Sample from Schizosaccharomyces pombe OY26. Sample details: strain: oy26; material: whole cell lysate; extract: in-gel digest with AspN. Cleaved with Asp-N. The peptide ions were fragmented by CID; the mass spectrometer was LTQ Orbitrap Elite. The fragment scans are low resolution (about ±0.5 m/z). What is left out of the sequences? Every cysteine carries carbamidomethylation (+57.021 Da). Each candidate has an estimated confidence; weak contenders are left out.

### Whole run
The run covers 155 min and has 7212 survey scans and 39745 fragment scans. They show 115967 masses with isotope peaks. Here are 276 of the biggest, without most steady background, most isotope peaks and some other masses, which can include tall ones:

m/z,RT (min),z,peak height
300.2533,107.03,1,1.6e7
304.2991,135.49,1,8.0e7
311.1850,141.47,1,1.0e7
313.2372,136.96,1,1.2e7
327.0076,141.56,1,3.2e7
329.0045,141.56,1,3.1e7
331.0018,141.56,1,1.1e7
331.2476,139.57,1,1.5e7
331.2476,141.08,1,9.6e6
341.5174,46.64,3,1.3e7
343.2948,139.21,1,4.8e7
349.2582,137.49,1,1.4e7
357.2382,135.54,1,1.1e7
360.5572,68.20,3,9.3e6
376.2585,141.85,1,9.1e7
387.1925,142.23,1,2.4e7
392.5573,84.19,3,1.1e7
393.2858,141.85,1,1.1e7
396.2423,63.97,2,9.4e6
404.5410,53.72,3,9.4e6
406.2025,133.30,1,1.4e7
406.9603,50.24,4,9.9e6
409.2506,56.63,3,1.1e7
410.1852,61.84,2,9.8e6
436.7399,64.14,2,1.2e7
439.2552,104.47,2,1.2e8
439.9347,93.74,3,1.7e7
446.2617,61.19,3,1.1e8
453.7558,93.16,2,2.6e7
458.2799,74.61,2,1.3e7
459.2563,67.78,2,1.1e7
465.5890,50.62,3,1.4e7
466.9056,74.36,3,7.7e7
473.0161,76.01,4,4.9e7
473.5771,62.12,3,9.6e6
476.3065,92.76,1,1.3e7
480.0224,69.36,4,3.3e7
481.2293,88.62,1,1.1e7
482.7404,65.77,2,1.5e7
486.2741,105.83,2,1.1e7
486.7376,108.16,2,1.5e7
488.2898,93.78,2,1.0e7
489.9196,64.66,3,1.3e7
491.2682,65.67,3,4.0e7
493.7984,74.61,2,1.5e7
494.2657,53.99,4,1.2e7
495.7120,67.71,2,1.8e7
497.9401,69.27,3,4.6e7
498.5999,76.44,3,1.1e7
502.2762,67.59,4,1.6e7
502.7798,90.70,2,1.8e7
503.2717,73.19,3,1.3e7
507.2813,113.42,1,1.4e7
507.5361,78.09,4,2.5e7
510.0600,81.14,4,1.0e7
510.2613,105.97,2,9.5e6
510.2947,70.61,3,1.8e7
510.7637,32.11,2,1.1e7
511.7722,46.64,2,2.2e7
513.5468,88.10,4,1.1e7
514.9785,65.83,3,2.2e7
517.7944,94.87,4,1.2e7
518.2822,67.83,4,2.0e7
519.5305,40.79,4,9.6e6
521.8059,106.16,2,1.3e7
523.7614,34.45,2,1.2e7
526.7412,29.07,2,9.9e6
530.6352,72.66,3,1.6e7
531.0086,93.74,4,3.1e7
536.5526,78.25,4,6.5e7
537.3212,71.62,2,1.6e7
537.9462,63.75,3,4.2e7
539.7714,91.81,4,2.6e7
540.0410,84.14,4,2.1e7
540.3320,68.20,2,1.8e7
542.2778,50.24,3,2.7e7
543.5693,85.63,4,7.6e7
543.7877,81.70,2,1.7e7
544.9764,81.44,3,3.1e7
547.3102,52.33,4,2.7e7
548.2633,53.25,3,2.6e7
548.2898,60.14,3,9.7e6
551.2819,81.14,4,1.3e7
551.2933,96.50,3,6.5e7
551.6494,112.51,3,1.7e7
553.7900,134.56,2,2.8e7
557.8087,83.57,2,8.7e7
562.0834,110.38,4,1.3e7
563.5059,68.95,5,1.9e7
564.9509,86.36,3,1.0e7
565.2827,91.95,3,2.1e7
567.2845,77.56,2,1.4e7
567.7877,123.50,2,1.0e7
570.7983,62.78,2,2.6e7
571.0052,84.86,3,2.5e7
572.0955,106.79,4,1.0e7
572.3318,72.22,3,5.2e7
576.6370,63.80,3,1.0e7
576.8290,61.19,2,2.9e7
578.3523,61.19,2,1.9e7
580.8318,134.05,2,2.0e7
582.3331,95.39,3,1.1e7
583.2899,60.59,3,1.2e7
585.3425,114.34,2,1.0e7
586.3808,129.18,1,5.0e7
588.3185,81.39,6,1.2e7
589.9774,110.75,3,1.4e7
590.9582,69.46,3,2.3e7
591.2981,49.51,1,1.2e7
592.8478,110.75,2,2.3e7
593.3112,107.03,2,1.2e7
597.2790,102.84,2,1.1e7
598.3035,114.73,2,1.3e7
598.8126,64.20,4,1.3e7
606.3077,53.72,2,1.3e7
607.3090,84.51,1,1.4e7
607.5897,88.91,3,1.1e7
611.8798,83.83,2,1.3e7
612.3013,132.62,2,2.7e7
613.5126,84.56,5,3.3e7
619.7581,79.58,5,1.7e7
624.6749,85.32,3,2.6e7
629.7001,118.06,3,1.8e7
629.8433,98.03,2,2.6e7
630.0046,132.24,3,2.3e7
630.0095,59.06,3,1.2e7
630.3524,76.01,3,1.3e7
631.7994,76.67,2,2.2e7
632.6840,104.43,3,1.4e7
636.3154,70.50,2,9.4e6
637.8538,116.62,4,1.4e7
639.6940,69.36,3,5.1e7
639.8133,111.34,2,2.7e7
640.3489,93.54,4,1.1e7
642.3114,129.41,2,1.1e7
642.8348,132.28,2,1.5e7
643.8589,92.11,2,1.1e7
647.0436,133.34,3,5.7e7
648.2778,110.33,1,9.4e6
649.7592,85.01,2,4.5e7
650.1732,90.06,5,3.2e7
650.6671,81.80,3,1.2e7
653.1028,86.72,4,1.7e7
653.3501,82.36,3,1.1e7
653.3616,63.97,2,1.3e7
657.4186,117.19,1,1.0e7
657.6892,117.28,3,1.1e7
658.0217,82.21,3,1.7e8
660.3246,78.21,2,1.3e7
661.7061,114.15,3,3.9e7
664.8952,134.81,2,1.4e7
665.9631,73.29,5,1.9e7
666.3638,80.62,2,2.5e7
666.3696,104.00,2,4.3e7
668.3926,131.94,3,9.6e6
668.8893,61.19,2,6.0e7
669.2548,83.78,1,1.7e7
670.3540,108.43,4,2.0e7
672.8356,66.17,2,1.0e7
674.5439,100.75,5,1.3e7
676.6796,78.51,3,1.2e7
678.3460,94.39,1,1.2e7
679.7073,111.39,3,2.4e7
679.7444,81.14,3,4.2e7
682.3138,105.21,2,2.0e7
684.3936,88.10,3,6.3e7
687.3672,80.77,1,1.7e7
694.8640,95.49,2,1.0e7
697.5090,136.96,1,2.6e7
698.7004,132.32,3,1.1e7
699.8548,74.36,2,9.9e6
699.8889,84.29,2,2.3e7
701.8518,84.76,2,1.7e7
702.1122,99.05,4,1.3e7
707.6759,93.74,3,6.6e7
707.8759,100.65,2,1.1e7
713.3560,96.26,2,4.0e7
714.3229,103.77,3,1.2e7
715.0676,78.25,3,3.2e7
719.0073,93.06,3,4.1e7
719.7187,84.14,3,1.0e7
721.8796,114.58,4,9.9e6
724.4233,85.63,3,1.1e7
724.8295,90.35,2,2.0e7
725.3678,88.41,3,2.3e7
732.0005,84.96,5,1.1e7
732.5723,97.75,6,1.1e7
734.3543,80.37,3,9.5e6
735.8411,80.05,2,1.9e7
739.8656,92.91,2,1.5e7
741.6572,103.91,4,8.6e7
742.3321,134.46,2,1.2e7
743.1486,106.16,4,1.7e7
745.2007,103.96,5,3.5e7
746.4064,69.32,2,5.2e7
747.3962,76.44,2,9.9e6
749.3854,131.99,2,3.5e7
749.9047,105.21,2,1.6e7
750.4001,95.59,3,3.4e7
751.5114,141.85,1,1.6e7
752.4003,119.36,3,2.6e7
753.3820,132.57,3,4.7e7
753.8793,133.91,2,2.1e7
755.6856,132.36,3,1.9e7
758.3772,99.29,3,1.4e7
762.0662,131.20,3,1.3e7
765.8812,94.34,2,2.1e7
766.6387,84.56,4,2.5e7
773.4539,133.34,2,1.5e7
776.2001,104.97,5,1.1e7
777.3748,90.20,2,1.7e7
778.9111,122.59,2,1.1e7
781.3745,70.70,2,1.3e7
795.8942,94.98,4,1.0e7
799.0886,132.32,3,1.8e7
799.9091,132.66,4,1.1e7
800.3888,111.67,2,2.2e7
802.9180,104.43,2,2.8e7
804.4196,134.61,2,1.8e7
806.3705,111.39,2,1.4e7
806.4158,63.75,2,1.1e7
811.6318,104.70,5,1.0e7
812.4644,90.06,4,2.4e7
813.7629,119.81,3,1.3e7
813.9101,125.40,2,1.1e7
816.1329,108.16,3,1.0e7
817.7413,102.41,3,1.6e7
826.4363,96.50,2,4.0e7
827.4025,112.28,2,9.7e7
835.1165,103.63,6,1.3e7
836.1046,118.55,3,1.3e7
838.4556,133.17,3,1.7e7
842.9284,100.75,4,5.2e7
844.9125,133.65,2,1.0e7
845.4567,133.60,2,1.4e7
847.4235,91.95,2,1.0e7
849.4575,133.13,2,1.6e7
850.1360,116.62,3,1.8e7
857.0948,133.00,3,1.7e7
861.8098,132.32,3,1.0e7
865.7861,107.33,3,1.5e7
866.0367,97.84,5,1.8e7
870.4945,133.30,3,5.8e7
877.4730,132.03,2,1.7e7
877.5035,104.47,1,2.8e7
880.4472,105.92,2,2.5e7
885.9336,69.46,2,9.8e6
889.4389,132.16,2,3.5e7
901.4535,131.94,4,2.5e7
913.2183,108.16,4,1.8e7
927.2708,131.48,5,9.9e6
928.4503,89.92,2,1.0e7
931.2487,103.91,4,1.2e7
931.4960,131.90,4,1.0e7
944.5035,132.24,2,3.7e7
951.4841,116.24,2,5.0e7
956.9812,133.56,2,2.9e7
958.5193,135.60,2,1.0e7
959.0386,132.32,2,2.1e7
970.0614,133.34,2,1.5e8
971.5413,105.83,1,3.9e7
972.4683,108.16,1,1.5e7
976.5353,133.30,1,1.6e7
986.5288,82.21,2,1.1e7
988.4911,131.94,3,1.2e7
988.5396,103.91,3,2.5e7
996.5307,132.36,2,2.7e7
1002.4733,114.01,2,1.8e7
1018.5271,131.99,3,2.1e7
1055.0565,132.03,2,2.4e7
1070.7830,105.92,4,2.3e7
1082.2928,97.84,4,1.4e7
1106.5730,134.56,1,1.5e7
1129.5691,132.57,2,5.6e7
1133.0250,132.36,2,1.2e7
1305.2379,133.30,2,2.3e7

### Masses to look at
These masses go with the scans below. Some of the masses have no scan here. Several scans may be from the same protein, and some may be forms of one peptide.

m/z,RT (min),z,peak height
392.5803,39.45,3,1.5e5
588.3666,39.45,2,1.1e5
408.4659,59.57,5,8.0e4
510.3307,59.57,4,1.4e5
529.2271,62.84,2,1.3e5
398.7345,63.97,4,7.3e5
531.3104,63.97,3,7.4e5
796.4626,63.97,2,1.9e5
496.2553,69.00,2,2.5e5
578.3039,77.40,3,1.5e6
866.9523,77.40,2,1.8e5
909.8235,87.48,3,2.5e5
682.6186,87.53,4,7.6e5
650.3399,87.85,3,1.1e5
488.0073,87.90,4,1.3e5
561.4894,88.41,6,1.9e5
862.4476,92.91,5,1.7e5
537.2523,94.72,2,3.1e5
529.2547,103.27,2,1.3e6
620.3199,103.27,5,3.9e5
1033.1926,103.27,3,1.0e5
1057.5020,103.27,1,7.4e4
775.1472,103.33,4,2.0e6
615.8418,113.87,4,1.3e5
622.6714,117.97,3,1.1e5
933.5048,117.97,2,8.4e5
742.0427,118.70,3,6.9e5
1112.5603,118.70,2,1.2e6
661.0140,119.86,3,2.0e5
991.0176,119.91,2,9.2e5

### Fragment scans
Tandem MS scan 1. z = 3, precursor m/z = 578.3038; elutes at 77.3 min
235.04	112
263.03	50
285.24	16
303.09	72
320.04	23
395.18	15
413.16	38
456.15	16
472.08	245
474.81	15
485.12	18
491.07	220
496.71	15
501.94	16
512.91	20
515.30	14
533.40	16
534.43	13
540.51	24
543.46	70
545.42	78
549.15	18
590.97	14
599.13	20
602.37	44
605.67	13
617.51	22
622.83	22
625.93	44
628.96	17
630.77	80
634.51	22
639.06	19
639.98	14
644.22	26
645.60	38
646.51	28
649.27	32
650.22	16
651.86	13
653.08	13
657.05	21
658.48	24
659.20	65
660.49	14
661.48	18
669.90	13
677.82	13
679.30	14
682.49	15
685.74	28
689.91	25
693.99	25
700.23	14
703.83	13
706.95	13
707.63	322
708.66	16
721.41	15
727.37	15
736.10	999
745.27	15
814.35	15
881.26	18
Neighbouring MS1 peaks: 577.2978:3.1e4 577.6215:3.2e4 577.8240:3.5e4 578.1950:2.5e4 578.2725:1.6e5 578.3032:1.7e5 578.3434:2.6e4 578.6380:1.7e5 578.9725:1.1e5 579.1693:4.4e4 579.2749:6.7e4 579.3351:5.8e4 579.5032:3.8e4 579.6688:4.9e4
Potential peptides:
* DFGPGGISGVGSLTRANK, probability 0.90
Identified fragments: {"545.42": "y11(2+)", "630.77": "y13(2+)", "707.63": "y15(2+)", "472.08": "y15(3+)", "736.10": "y16(2+)", "491.07": "y16(3+)", "263.03": "b2", "320.04": "b3", "644.22": "b7", "235.04": "a2"}

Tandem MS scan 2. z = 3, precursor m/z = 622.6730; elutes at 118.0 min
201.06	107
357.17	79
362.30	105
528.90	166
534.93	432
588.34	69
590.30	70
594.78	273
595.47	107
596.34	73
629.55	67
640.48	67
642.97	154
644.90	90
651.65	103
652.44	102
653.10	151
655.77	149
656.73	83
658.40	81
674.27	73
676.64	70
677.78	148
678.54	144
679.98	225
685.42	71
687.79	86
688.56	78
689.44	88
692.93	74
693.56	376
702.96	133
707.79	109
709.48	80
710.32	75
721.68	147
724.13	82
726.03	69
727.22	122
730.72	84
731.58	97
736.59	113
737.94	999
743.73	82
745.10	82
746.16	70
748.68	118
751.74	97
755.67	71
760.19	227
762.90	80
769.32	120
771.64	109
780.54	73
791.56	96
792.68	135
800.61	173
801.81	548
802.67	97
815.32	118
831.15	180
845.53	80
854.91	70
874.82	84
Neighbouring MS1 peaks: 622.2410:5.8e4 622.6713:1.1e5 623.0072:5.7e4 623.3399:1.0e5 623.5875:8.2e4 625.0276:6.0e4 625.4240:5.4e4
Potential peptides:
* DLQGLQFSALKVPVYST, probability 0.80
* none of these, probability 0.20
Identified fragments: {"727.22": "y13(2+)", "755.67": "y14(2+)", "357.17": "b3", "201.06": "a2"}

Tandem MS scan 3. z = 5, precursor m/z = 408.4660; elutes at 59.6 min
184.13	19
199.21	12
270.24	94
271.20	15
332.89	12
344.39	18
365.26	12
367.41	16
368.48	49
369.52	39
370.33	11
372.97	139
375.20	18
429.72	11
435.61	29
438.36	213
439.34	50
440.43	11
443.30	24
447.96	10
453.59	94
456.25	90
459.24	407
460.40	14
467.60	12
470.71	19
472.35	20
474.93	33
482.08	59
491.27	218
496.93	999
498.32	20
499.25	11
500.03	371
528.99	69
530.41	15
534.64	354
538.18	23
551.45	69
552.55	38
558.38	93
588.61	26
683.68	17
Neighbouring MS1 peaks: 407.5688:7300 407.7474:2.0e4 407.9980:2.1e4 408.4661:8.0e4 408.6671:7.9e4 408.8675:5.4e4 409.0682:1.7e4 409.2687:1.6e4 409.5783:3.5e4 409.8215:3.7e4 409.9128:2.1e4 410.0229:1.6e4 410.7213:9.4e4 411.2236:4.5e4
Potential peptides:
* RLPALLAKKQYIIKRLN, probability 0.99
Identified fragments: {"588.61": "y9(2+)", "435.61": "y10(3+)", "459.24": "y11(3+)", "534.64": "y13(3+)", "558.38": "y14(3+)", "270.24": "b2", "438.36": "b4", "551.45": "b5", "439.34": "b4 M+1"}

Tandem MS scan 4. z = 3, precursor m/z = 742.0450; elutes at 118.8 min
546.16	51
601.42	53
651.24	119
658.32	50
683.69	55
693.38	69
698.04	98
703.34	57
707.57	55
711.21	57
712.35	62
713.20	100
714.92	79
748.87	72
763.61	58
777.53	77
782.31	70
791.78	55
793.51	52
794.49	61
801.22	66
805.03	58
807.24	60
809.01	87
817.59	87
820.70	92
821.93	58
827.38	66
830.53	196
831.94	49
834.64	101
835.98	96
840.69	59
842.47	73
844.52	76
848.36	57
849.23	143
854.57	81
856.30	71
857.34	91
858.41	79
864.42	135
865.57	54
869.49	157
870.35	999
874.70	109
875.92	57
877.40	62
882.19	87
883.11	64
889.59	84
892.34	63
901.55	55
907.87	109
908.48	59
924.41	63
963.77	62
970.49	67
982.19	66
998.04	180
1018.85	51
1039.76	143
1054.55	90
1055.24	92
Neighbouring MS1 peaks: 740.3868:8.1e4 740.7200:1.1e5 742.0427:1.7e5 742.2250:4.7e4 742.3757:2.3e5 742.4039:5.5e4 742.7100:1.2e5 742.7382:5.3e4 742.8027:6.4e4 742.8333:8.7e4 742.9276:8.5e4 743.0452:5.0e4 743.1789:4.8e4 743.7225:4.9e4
Potential peptides:
* DLQGLQFSALKVPVYSTDDAG, probability 0.99
Identified fragments: {"827.38": "y8", "1055.24": "y20(2+)", "889.59": "b8", "651.24": "b12(2+)", "830.53": "b15(2+)", "1039.76": "b19(2+)"}

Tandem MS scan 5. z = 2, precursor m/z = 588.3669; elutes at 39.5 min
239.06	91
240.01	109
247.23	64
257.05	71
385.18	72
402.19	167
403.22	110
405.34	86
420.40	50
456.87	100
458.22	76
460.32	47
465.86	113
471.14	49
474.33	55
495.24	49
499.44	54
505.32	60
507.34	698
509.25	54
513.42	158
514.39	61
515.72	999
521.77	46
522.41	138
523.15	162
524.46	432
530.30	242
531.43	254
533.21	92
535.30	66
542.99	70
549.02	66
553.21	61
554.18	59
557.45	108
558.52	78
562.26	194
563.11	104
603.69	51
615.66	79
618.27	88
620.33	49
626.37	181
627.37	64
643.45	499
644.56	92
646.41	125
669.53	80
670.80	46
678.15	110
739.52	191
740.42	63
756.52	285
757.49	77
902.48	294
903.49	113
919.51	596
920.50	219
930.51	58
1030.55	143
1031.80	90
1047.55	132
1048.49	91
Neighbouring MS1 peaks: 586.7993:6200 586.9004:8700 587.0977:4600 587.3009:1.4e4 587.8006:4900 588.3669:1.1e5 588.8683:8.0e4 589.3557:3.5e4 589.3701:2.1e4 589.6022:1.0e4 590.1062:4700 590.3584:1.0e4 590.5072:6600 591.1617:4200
Potential peptides:
* KQYIIKRLN, probability 0.99
Identified fragments: {"530.30": "y4", "643.45": "y5", "756.52": "y6", "919.51": "y7", "460.32": "y7(2+)", "1047.55": "y8", "524.46": "y8(2+)", "257.05": "b2", "533.21": "b4", "646.41": "b5", "930.51": "b7", "465.86": "b7(2+)", "522.41": "b8(2+)", "385.18": "y3-NH3", "626.37": "y5-NH3", "902.48": "y7-NH3", "1030.55": "y8-NH3", "239.06": "b2-H2O", "240.01": "b2-NH3", "505.32": "a4", "402.19": "y3 or b3-H2O", "627.37": "y5-NH3 M+1", "644.56": "y5 M+1", "903.49": "y7-NH3 M+1", "920.50": "y7 M+1", "1048.49": "y8 M+1"}

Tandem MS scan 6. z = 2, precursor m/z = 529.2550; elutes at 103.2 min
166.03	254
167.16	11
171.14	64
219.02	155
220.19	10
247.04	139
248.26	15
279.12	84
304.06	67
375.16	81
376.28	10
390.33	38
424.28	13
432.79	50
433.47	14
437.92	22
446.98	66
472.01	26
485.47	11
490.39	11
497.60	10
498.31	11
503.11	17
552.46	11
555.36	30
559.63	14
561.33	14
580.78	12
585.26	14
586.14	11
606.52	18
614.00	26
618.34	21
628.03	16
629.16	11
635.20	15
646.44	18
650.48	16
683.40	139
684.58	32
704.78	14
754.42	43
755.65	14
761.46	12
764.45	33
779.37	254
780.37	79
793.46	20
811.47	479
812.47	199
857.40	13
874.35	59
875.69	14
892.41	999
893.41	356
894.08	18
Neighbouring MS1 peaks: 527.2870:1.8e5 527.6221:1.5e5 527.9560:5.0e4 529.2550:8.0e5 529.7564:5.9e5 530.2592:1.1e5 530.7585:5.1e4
Potential peptides:
* DMGAKFEIF, probability 0.99
Identified fragments: {"166.03": "y1", "279.12": "y2", "555.36": "y4", "683.40": "y5", "754.42": "y6", "811.47": "y7", "472.01": "y8(2+)", "247.04": "b2", "304.06": "b3", "375.16": "b4", "779.37": "b7", "892.41": "b8", "874.35": "b8-H2O", "219.02": "a2", "376.28": "b4 M+1", "684.58": "y5 M+1", "780.37": "b7 M+1", "812.47": "y7 M+1", "893.41": "b8 M+1"}

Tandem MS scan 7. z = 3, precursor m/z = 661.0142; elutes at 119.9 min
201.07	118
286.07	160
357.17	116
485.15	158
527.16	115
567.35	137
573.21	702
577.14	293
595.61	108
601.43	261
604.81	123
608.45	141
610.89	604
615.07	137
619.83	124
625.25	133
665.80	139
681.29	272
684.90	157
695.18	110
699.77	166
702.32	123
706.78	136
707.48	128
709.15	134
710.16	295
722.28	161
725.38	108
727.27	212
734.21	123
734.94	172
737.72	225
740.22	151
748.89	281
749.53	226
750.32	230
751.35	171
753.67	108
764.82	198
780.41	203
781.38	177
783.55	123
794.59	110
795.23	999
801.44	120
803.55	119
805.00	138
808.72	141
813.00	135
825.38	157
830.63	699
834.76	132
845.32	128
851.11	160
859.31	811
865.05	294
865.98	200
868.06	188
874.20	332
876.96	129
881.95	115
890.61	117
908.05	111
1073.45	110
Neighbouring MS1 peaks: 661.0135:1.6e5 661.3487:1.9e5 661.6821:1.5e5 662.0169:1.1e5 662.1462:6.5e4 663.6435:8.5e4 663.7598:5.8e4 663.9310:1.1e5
Potential peptides:
* DLQGLQFSALKVPVYSTD, probability 0.99
Identified fragments: {"485.15": "y4", "681.29": "y6", "780.41": "y7", "813.00": "y15(2+)", "876.96": "y16(2+)", "357.17": "b3", "527.16": "b5", "1073.45": "b10", "601.43": "b11(2+)", "699.77": "b13(2+)", "748.89": "b14(2+)", "830.63": "b15(2+)", "874.20": "b16(2+)", "201.07": "a2"}

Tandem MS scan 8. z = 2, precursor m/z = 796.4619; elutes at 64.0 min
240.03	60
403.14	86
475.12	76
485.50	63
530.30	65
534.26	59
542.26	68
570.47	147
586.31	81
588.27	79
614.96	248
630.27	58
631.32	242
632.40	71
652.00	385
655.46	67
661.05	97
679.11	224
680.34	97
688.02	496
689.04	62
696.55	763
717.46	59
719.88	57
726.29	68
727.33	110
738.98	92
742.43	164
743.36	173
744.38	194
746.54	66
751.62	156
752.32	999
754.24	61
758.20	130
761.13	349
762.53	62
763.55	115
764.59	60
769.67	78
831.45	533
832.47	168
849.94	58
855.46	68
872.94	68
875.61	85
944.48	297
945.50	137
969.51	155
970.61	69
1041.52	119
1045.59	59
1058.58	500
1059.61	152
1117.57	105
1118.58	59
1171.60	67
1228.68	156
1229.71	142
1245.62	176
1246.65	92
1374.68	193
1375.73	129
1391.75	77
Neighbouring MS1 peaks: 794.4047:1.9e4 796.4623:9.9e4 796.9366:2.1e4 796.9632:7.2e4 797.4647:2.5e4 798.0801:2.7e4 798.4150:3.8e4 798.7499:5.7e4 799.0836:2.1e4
Potential peptides:
* SLYGLNLSLRKEKA, probability 0.99
Identified fragments: {"475.12": "y4", "631.32": "y5", "744.38": "y6", "831.45": "y7", "944.48": "y8", "1058.58": "y9", "1171.60": "y10", "586.31": "y10(2+)", "1228.68": "y11", "614.96": "y11(2+)", "1391.75": "y12", "696.55": "y12(2+)", "534.26": "b5", "1117.57": "b10", "1245.62": "b11", "1374.68": "b12", "688.02": "b12(2+)", "726.29": "y6-H2O", "727.33": "y6-NH3", "1041.52": "y9-NH3", "403.14": "b4-H2O", "630.27": "b6-H2O", "743.36": "b7-H2O", "632.40": "y5 M+1", "832.47": "y7 M+1", "945.50": "y8 M+1", "1059.61": "y9 M+1", "1118.58": "b10 M+1", "1229.71": "y11 M+1", "1246.65": "b11 M+1", "1375.73": "b12 M+1"}

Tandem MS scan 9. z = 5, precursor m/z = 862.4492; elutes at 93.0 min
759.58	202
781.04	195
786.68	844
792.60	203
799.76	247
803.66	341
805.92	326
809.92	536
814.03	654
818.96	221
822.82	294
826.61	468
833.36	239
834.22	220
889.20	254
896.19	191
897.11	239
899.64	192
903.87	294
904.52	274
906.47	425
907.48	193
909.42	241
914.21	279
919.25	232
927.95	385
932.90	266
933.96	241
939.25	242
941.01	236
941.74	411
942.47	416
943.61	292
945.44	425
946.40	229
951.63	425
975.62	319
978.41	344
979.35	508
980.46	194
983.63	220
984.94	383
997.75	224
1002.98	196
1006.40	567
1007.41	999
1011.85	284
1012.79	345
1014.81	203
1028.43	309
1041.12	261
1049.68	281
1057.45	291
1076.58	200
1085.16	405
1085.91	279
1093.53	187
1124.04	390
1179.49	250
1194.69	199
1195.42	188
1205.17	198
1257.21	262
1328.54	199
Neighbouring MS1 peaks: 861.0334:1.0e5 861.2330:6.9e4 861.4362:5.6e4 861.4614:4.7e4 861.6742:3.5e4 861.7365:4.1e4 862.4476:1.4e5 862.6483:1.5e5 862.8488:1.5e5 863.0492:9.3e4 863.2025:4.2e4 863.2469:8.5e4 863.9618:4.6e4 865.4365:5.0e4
Potential peptides:
* DGILFGSRLMVAKEAHTSLAAKEAIVAAKGVDDSEWEKTY with an M+1 precursor, probability 0.90
Identified fragments: {"942.47": "y7", "1057.45": "y8", "1328.54": "y11", "759.58": "b14(2+)", "914.21": "b17(2+)", "1049.68": "b20(2+)", "1085.16": "b21(2+)", "943.61": "y7 M+1"}

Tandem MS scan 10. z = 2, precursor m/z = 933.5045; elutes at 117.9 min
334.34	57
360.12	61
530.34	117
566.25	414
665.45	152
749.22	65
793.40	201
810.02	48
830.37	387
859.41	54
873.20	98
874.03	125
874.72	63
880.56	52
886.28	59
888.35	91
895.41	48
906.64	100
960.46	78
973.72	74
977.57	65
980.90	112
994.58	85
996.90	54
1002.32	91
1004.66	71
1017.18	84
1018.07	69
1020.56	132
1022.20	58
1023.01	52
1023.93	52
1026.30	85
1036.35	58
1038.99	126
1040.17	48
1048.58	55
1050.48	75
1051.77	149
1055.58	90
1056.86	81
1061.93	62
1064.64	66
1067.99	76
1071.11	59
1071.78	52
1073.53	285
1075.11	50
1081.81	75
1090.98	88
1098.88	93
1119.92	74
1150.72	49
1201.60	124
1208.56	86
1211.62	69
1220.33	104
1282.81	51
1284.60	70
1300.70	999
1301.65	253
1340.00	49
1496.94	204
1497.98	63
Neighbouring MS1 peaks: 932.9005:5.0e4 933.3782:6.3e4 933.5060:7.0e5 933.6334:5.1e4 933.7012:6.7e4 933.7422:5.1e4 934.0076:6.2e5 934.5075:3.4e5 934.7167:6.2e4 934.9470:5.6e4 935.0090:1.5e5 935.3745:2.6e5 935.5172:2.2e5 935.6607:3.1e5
Relative to scan 7, this peptide measures about 115.03 Da lighter. The peaks in common include scan 7's b10, b15(2+) and b16(2+). Moved by the same mass: scan 7's y6 to 566.25 (y5 here), y7 to 665.45 (y6 here).
Potential peptides:
* DLQGLQFSALKVPVYST, probability 0.99
Identified fragments: {"566.25": "y5", "665.45": "y6", "793.40": "y7", "906.64": "y8", "977.57": "y9", "1064.64": "y10", "1211.62": "y11", "960.46": "b9", "1073.53": "b10", "1201.60": "b11", "1300.70": "b12", "1496.94": "b14", "830.37": "b15(2+)", "874.03": "b16(2+)", "1055.58": "b10-H2O", "1282.81": "b12-H2O", "1301.65": "b12 M+1", "1497.98": "b14 M+1"}

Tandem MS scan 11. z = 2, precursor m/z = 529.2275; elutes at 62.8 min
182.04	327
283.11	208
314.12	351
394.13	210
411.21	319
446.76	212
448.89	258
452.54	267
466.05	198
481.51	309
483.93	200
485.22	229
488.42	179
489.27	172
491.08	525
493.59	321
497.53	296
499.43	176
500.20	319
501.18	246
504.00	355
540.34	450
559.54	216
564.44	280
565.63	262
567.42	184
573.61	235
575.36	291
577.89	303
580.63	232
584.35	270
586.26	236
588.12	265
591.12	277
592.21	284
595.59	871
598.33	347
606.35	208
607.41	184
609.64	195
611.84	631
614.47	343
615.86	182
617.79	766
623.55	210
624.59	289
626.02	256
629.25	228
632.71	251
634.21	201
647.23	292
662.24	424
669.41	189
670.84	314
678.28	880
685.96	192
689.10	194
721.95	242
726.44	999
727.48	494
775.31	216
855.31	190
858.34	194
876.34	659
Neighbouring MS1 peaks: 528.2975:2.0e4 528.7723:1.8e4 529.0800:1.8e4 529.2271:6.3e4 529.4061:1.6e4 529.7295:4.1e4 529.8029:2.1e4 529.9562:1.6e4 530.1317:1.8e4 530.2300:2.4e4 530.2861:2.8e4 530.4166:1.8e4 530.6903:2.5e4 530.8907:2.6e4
Potential peptides:
* DSEWEKTY, probability 0.99
Identified fragments: {"182.04": "y1", "283.11": "y2", "411.21": "y3", "540.34": "y4", "726.44": "y5", "855.31": "y6", "647.23": "b5", "775.31": "b6", "876.34": "b7", "314.12": "b3-H2O", "500.20": "b4-H2O", "629.25": "b5-H2O", "858.34": "b7-H2O", "727.48": "y5 M+1"}

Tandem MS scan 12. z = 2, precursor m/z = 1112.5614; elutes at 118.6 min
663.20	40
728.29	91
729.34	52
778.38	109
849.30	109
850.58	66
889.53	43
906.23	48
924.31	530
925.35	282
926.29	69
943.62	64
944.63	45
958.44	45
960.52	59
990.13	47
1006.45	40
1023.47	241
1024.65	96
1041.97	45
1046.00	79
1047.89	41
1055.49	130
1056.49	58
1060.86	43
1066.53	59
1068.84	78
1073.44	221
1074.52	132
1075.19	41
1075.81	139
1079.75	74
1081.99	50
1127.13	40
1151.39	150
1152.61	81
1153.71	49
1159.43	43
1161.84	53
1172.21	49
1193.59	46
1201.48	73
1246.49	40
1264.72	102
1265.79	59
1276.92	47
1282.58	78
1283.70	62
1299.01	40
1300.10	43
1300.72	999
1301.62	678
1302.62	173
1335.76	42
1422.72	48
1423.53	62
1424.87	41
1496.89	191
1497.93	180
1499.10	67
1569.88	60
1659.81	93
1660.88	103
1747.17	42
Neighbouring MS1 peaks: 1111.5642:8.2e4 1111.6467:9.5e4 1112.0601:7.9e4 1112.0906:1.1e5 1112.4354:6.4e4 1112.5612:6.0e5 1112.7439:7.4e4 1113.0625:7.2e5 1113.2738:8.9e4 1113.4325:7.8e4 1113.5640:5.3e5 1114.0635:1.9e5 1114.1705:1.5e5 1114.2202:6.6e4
Against scan 7, the neutral mass is about 243.09 Da heavier. Recurring here: that scan's b10. Shifted by that mass: scan 7's y4 to 728.29 (y7 here), y6 to 924.31 (y9 here), y7 to 1023.47 (y10 here).
Potential peptides:
* DLQGLQFSALKVPVYSTDDAG, probability 0.99
Identified fragments: {"728.29": "y7", "924.31": "y9", "1023.47": "y10", "1151.39": "y11", "1264.72": "y12", "1335.76": "y13", "1422.72": "y14", "1569.88": "y15", "849.30": "y16(2+)", "889.53": "b8", "960.52": "b9", "1073.44": "b10", "1201.48": "b11", "1300.72": "b12", "1496.89": "b14", "1659.81": "b15", "1246.49": "y12-H2O", "943.62": "b9-NH3", "1282.58": "b12-H2O", "1055.49": "b10-H2O or y20(2+)", "729.34": "y7 M+1", "925.35": "y9 M+1", "944.63": "b9-NH3 M+1", "1024.65": "y10 M+1", "1074.52": "b10 M+1", "1265.79": "y12 M+1", "1301.62": "b12 M+1", "1497.93": "b14 M+1", "1660.88": "b15 M+1"}

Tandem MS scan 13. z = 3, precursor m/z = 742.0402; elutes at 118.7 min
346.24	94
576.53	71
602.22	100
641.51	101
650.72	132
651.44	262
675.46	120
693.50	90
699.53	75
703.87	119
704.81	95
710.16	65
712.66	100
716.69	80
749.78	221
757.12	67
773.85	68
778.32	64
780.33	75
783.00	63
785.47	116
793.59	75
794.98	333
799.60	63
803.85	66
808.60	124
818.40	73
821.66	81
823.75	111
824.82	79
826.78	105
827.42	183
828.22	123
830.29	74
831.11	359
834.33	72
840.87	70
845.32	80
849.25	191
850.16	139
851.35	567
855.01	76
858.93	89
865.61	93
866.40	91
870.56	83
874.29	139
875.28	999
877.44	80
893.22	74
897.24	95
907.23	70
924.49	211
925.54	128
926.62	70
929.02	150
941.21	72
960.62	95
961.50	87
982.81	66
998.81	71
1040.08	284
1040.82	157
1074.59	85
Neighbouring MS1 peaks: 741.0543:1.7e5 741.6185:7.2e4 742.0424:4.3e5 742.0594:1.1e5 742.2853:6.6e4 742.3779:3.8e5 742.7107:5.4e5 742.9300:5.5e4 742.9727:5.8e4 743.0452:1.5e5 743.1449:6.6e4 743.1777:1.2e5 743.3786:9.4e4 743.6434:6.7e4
Relative to scan 7, this peptide measures about 243.08 Da heavier. The peaks in common include that scan's b13(2+) and b16(2+). Moved by the same mass, divided by the ion's charge: scan 7's y16(2+) to 998.81 (y19(2+) here).
Potential peptides:
* DLQGLQFSALKVPVYSTDDAG, probability 0.99
Identified fragments: {"827.42": "y8", "576.53": "y11(2+)", "998.81": "y19(2+)", "960.62": "b9", "650.72": "b12(2+)", "699.53": "b13(2+)", "874.29": "b16(2+)", "821.66": "b15-H2O(2+)", "785.47": "y15(2+) or b7-NH3", "924.49": "y9 or b17(2+)"}

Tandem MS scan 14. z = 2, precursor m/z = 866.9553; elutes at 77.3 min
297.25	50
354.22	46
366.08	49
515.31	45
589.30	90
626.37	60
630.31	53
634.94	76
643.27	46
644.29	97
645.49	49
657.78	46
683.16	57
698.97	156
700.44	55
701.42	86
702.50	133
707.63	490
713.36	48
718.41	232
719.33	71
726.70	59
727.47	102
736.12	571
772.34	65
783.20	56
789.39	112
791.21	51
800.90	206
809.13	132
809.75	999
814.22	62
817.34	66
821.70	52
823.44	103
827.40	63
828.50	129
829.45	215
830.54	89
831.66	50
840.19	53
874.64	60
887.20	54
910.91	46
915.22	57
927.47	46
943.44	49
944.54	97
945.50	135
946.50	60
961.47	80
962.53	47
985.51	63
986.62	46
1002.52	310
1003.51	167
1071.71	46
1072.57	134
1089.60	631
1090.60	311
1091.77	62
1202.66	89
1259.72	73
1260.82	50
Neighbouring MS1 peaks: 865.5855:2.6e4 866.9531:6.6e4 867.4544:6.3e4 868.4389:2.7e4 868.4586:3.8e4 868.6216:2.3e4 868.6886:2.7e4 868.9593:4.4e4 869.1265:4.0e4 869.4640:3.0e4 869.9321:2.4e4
The same neutral mass as scan 1, at another charge and at about the same time. The peaks in common include that scan's b7, y13(2+), y15(2+) and y16(2+).
Potential peptides:
* DFGPGGISGVGSLTRANK, probability 0.99
Identified fragments: {"589.30": "y5", "702.50": "y6", "789.39": "y7", "945.50": "y9", "1002.52": "y10", "1089.60": "y11", "1202.66": "y12", "1259.72": "y13", "630.31": "y13(2+)", "707.63": "y15(2+)", "736.12": "y16(2+)", "809.75": "y17(2+)", "644.29": "b7", "944.54": "b11", "701.42": "b15(2+)", "772.34": "y7-NH3", "828.50": "y8-H2O", "829.45": "y8-NH3", "927.47": "y9-H2O", "985.51": "y10-NH3", "1072.57": "y11-NH3", "626.37": "b7-H2O", "713.36": "b8-H2O", "830.54": "y8-NH3 M+1", "946.50": "y9 M+1", "986.62": "y10-NH3 M+1", "1003.51": "y10 M+1", "1090.60": "y11 M+1", "1260.82": "y13 M+1"}

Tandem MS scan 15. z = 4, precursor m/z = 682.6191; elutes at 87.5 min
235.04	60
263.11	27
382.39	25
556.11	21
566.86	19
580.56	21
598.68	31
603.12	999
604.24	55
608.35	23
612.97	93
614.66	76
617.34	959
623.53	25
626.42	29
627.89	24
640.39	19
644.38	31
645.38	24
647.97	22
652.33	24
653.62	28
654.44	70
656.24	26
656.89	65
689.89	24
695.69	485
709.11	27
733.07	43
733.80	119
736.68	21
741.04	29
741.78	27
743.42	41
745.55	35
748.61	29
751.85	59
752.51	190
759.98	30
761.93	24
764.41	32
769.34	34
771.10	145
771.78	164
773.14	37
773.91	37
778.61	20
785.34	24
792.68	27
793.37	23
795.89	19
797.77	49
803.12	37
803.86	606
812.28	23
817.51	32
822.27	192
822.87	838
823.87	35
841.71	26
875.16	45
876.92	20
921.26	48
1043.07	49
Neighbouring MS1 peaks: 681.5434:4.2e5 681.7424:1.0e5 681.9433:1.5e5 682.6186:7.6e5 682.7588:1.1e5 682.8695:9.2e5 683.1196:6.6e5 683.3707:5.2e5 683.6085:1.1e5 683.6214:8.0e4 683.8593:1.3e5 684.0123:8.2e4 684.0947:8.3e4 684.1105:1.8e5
Relative to scan 1, this peptide measures about 994.56 Da heavier. Shared peaks include scan 1's b2 and b7. Shifted by that mass, divided by the ion's charge: scan 1's y15(3+) to 803.86 (y25(3+) here), y16(3+) to 822.87 (y26(3+) here).
Potential peptides:
* DFGPGGISGVGSLTRANKDGQGVRVIVA, probability 0.90
Identified fragments: {"792.68": "y15(2+)", "921.26": "y18(2+)", "695.69": "y21(3+)", "752.51": "y23(3+)", "803.86": "y25(3+)", "822.87": "y26(3+)", "263.11": "b2", "644.38": "b7"}

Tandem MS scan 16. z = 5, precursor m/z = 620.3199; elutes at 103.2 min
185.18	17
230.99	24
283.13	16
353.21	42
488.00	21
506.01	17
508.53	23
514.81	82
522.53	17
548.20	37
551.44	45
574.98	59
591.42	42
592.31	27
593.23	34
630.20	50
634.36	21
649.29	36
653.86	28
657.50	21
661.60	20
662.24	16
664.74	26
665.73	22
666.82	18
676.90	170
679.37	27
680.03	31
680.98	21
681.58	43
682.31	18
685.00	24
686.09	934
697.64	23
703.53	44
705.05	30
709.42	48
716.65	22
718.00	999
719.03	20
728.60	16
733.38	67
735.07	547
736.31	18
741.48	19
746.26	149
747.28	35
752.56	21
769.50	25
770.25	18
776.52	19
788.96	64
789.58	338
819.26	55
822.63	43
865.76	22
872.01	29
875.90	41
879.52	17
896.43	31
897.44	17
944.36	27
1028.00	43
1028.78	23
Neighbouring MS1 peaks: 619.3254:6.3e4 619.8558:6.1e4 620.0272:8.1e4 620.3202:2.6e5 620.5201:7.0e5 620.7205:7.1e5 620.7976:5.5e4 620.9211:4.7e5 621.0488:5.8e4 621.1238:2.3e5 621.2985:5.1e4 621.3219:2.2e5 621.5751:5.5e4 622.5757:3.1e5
Potential peptides:
* DDFQKVYFPAHIVEQVSPEKFKFEAV, probability 0.99
Identified fragments: {"593.23": "y5", "769.50": "y13(2+)", "1028.00": "y18(2+)", "686.09": "y18(3+)", "735.07": "y19(3+)", "230.99": "b2", "634.36": "b5", "733.38": "b6", "896.43": "b7", "897.44": "b7 M+1"}

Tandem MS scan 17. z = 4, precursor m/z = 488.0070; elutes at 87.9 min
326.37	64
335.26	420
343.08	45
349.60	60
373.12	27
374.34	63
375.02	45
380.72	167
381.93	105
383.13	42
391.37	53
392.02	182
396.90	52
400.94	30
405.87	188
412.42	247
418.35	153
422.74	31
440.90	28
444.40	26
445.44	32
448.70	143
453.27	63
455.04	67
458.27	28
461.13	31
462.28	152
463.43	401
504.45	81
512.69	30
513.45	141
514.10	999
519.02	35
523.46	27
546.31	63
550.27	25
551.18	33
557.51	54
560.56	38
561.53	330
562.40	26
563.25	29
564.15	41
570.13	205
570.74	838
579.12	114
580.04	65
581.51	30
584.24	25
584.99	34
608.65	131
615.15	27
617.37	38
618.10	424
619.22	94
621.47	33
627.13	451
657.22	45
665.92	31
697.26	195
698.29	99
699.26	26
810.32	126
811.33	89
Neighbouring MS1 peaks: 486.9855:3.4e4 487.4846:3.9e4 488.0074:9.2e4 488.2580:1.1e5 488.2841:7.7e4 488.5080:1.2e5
Potential peptides:
* DFHSPILLTYSAIRRC, probability 0.99
Identified fragments: {"335.26": "y2", "463.43": "y7(2+)", "514.10": "y8(2+)", "570.74": "y9(2+)", "380.72": "y9(3+)", "627.13": "y10(2+)", "418.35": "y10(3+)", "584.24": "b5", "697.26": "b6", "810.32": "b7", "405.87": "b7(2+)", "462.28": "b8(2+)", "698.29": "b6 M+1"}

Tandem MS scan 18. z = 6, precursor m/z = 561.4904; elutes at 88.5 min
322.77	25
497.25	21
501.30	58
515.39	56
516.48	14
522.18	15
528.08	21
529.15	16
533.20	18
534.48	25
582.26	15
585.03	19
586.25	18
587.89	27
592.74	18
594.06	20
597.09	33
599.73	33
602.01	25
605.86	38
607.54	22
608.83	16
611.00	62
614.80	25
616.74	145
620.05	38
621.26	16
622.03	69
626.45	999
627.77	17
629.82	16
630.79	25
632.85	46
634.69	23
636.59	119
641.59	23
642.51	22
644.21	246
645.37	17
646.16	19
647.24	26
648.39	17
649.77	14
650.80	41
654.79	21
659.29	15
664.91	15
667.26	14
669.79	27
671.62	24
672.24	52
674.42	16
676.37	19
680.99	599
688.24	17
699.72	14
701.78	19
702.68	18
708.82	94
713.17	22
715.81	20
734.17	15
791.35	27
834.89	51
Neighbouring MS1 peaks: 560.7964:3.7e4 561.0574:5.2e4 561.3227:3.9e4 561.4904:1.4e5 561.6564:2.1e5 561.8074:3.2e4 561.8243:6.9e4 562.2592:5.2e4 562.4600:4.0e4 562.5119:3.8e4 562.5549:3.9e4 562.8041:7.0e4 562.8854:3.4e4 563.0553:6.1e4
Potential peptides:
* DAKSIEFAPNWVKLYSPKLVKNKLGRVYV with an M+1 precursor, probability 0.80
* none of these, probability 0.20
Identified fragments: {"708.82": "y12(2+)", "515.39": "b5", "644.21": "b6", "791.35": "b7", "626.45": "y16(3+) or b6-H2O", "516.48": "b5 M+1", "645.37": "b6 M+1"}

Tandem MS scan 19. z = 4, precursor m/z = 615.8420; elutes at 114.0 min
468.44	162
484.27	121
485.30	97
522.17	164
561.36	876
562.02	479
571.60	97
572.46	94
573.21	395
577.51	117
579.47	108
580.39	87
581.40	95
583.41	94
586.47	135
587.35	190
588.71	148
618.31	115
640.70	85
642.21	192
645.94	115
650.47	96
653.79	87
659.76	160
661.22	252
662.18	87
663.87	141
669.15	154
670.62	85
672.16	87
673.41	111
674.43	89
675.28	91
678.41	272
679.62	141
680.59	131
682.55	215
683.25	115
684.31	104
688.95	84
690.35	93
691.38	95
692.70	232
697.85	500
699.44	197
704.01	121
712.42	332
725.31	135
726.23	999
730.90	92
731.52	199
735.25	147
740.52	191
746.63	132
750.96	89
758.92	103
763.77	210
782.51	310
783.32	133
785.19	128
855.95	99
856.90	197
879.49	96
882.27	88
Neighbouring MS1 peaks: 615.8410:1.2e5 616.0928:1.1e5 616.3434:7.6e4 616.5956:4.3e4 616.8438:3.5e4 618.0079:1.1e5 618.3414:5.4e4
Potential peptides:
* DGPTGGIVTVLSELGEPIHKLATR, probability 0.99
Identified fragments: {"561.36": "y10(2+)", "682.55": "y12(2+)", "726.23": "y13(2+)", "782.51": "y14(2+)", "697.85": "y20(3+)"}

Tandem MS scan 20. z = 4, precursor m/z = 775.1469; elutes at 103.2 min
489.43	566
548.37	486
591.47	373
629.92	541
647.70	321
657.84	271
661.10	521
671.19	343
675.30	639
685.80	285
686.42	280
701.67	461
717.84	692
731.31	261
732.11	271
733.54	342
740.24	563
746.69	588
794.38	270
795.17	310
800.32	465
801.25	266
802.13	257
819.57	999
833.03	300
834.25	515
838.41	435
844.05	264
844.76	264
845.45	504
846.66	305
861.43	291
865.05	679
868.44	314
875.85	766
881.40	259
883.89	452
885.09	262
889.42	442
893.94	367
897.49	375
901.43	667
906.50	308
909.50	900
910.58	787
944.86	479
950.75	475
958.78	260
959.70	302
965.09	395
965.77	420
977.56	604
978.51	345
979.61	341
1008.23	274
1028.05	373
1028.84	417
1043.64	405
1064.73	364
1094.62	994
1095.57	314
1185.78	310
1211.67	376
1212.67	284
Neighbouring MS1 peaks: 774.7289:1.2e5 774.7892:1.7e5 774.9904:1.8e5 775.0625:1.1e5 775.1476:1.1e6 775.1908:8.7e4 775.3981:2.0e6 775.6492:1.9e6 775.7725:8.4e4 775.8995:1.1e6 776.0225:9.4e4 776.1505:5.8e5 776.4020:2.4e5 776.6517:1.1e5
Potential peptides:
* DDFQKVYFPAHIVEQVSPEKFKFEAV, probability 0.99
Identified fragments: {"740.24": "y6", "868.44": "y7", "1094.62": "y9", "875.85": "y15(2+)", "1028.05": "y18(2+)", "685.80": "y18(3+)", "1211.67": "b10", "731.31": "b12(2+)", "845.45": "b14(2+)", "909.50": "b15(2+)", "958.78": "b16(2+)", "1095.57": "y9 M+1", "1212.67": "b10 M+1"}

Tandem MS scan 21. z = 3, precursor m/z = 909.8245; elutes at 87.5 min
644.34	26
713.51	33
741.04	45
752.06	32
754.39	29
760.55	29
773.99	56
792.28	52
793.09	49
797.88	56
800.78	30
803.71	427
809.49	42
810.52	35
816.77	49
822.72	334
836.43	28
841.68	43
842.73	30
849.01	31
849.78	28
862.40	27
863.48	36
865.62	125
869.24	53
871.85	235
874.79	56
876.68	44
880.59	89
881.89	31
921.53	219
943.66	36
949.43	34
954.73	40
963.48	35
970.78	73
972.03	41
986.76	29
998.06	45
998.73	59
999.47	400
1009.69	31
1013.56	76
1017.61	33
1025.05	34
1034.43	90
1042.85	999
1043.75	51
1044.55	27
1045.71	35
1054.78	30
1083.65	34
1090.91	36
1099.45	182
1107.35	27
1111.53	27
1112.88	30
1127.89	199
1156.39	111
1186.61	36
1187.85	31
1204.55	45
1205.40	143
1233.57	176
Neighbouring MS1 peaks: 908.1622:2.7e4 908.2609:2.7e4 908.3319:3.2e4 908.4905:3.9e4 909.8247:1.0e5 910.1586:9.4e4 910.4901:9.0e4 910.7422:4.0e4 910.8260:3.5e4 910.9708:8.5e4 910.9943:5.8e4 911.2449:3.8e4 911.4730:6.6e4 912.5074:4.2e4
The same neutral mass as scan 15, at another charge and at about the same time. Recurring here: scan 15's b7, y25(3+) and y26(3+).
Potential peptides:
* DFGPGGISGVGSLTRANKDGQGVRVIVA, probability 0.90
Identified fragments: {"713.51": "y7", "999.47": "y20(2+)", "1042.85": "y21(2+)", "1099.45": "y22(2+)", "1127.89": "y23(2+)", "1156.39": "y24(2+)", "803.71": "y25(3+)", "1233.57": "y26(2+)", "822.72": "y26(3+)", "871.85": "y27(3+)", "644.34": "b7", "865.62": "y27-H2O(3+)", "880.59": "y9-H2O or b27(3+)"}

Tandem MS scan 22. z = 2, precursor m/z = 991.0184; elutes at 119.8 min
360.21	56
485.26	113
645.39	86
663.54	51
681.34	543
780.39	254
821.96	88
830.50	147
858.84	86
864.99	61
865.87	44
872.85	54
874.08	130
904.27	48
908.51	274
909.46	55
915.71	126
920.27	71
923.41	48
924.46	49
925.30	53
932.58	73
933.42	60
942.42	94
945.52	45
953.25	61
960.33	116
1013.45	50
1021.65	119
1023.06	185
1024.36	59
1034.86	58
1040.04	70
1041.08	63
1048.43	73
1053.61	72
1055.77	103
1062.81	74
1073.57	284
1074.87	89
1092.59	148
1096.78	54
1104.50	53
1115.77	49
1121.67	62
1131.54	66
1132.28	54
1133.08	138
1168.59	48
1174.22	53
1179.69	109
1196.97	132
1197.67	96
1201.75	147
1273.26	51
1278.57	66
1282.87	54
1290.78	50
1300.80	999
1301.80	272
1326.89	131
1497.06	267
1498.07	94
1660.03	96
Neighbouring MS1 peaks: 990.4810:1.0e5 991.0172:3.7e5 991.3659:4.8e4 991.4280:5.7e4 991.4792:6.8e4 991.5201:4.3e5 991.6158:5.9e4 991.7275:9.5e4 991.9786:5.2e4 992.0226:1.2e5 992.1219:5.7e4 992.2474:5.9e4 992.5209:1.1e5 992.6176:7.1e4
The same neutral mass as scan 7, in a different charge state and at about the same time. The peaks in common include scan 7's b10, b15(2+), b16(2+), y4, y6 and y7.
Potential peptides:
* DLQGLQFSALKVPVYSTD, probability 0.99
Identified fragments: {"485.26": "y4", "681.34": "y6", "780.39": "y7", "908.51": "y8", "1021.65": "y9", "1092.59": "y10", "1179.69": "y11", "1326.89": "y12", "1073.57": "b10", "1201.75": "b11", "1300.80": "b12", "1497.06": "b14", "1660.03": "b15", "830.50": "b15(2+)", "874.08": "b16(2+)", "1282.87": "b12-H2O", "932.58": "a9", "909.46": "y8 M+1", "1301.80": "b12 M+1", "1498.07": "b14 M+1"}

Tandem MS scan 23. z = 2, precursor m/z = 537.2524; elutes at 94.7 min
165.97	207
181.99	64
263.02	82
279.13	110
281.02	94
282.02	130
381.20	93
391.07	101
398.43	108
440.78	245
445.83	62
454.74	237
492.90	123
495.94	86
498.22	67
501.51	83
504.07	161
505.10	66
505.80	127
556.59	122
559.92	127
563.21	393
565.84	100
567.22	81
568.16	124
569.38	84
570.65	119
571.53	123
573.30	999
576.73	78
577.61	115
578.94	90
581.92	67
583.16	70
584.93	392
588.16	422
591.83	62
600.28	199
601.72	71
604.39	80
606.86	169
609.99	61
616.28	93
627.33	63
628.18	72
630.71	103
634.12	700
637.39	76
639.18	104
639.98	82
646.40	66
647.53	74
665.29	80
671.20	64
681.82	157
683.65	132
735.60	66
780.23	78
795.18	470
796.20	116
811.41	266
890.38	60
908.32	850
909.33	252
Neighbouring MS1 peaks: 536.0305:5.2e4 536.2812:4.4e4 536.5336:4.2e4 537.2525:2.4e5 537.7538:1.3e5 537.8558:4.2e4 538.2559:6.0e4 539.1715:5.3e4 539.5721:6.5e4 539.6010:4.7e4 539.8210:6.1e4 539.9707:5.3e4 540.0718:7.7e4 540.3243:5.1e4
Relative to scan 6, this peptide measures about 15.99 Da heavier. Recurring here: that scan's y1, y2 and y7. Shifted by that mass: that scan's b2 to 263.02, b4 to 391.07, b7 to 795.18, b8 to 908.32.
Potential peptides:
* DM(+15.99)GAKFEIF, probability 0.95
Identified fragments: {"165.97": "y1", "279.13": "y2", "811.41": "y7", "263.02": "b2", "391.07": "b4", "795.18": "b7", "908.32": "b8", "665.29": "y5-H2O", "890.38": "b8-H2O", "796.20": "b7 M+1", "909.33": "b8 M+1"}

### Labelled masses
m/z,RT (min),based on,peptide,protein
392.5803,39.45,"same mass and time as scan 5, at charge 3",KQYIIKRLN,fas1
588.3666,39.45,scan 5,KQYIIKRLN,fas1
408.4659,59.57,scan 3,RLPALLAKKQYIIKRLN,fas1
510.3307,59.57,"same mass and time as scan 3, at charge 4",RLPALLAKKQYIIKRLN,fas1
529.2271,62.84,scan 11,DSEWEKTY,fas1
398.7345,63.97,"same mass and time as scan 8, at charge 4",SLYGLNLSLRKEKA,fas1
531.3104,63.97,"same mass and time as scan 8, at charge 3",SLYGLNLSLRKEKA,fas1
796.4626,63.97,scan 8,SLYGLNLSLRKEKA,fas1
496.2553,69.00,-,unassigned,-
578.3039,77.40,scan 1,DFGPGGISGVGSLTRANK,fas1
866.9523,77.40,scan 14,DFGPGGISGVGSLTRANK,fas1
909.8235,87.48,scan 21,DFGPGGISGVGSLTRANKDGQGVRVIVA,fas1
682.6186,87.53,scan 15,DFGPGGISGVGSLTRANKDGQGVRVIVA,fas1
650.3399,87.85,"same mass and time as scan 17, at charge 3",DFHSPILLTYSAIRRC,fas1
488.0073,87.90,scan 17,DFHSPILLTYSAIRRC,fas1
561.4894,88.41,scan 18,DAKSIEFAPNWVKLYSPKLVKNKLGRVYV with an M+1 precursor (uncertain),"fas1, if the peptide is right"
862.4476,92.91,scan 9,DGILFGSRLMVAKEAHTSLAAKEAIVAAKGVDDSEWEKTY with an M+1 precursor,fas1
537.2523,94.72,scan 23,DM(+15.99)GAKFEIF,fas1
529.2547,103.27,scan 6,DMGAKFEIF,fas1
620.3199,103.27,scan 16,DDFQKVYFPAHIVEQVSPEKFKFEAV,fas1
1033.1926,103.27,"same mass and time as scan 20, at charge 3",DDFQKVYFPAHIVEQVSPEKFKFEAV,fas1
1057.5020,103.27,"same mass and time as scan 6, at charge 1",DMGAKFEIF,fas1
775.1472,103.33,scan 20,DDFQKVYFPAHIVEQVSPEKFKFEAV,fas1
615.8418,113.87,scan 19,DGPTGGIVTVLSELGEPIHKLATR,fas1
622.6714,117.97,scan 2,DLQGLQFSALKVPVYST (uncertain),"fas1, if the peptide is right"
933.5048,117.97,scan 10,DLQGLQFSALKVPVYST,fas1
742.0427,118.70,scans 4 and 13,DLQGLQFSALKVPVYSTDDAG,fas1
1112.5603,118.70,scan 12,DLQGLQFSALKVPVYSTDDAG,fas1
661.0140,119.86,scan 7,DLQGLQFSALKVPVYSTD,fas1
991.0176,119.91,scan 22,DLQGLQFSALKVPVYSTD,fas1

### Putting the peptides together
- Scans 1, 3, 4, 5, 6, 7, 8, 9, 10, 11, 12, 13, 14, 15, 16, 17, 19, 20, 21, 22 and 23: 14 peptides of Fatty acid synthase subunit beta (fas1, Q9UUG0). These scans cover residues 381-394, 437-457, 496-523, 530-538, 735-750, 787-850 and 870-912 of its 2073 residues. Scans 2 and 18 may belong here too.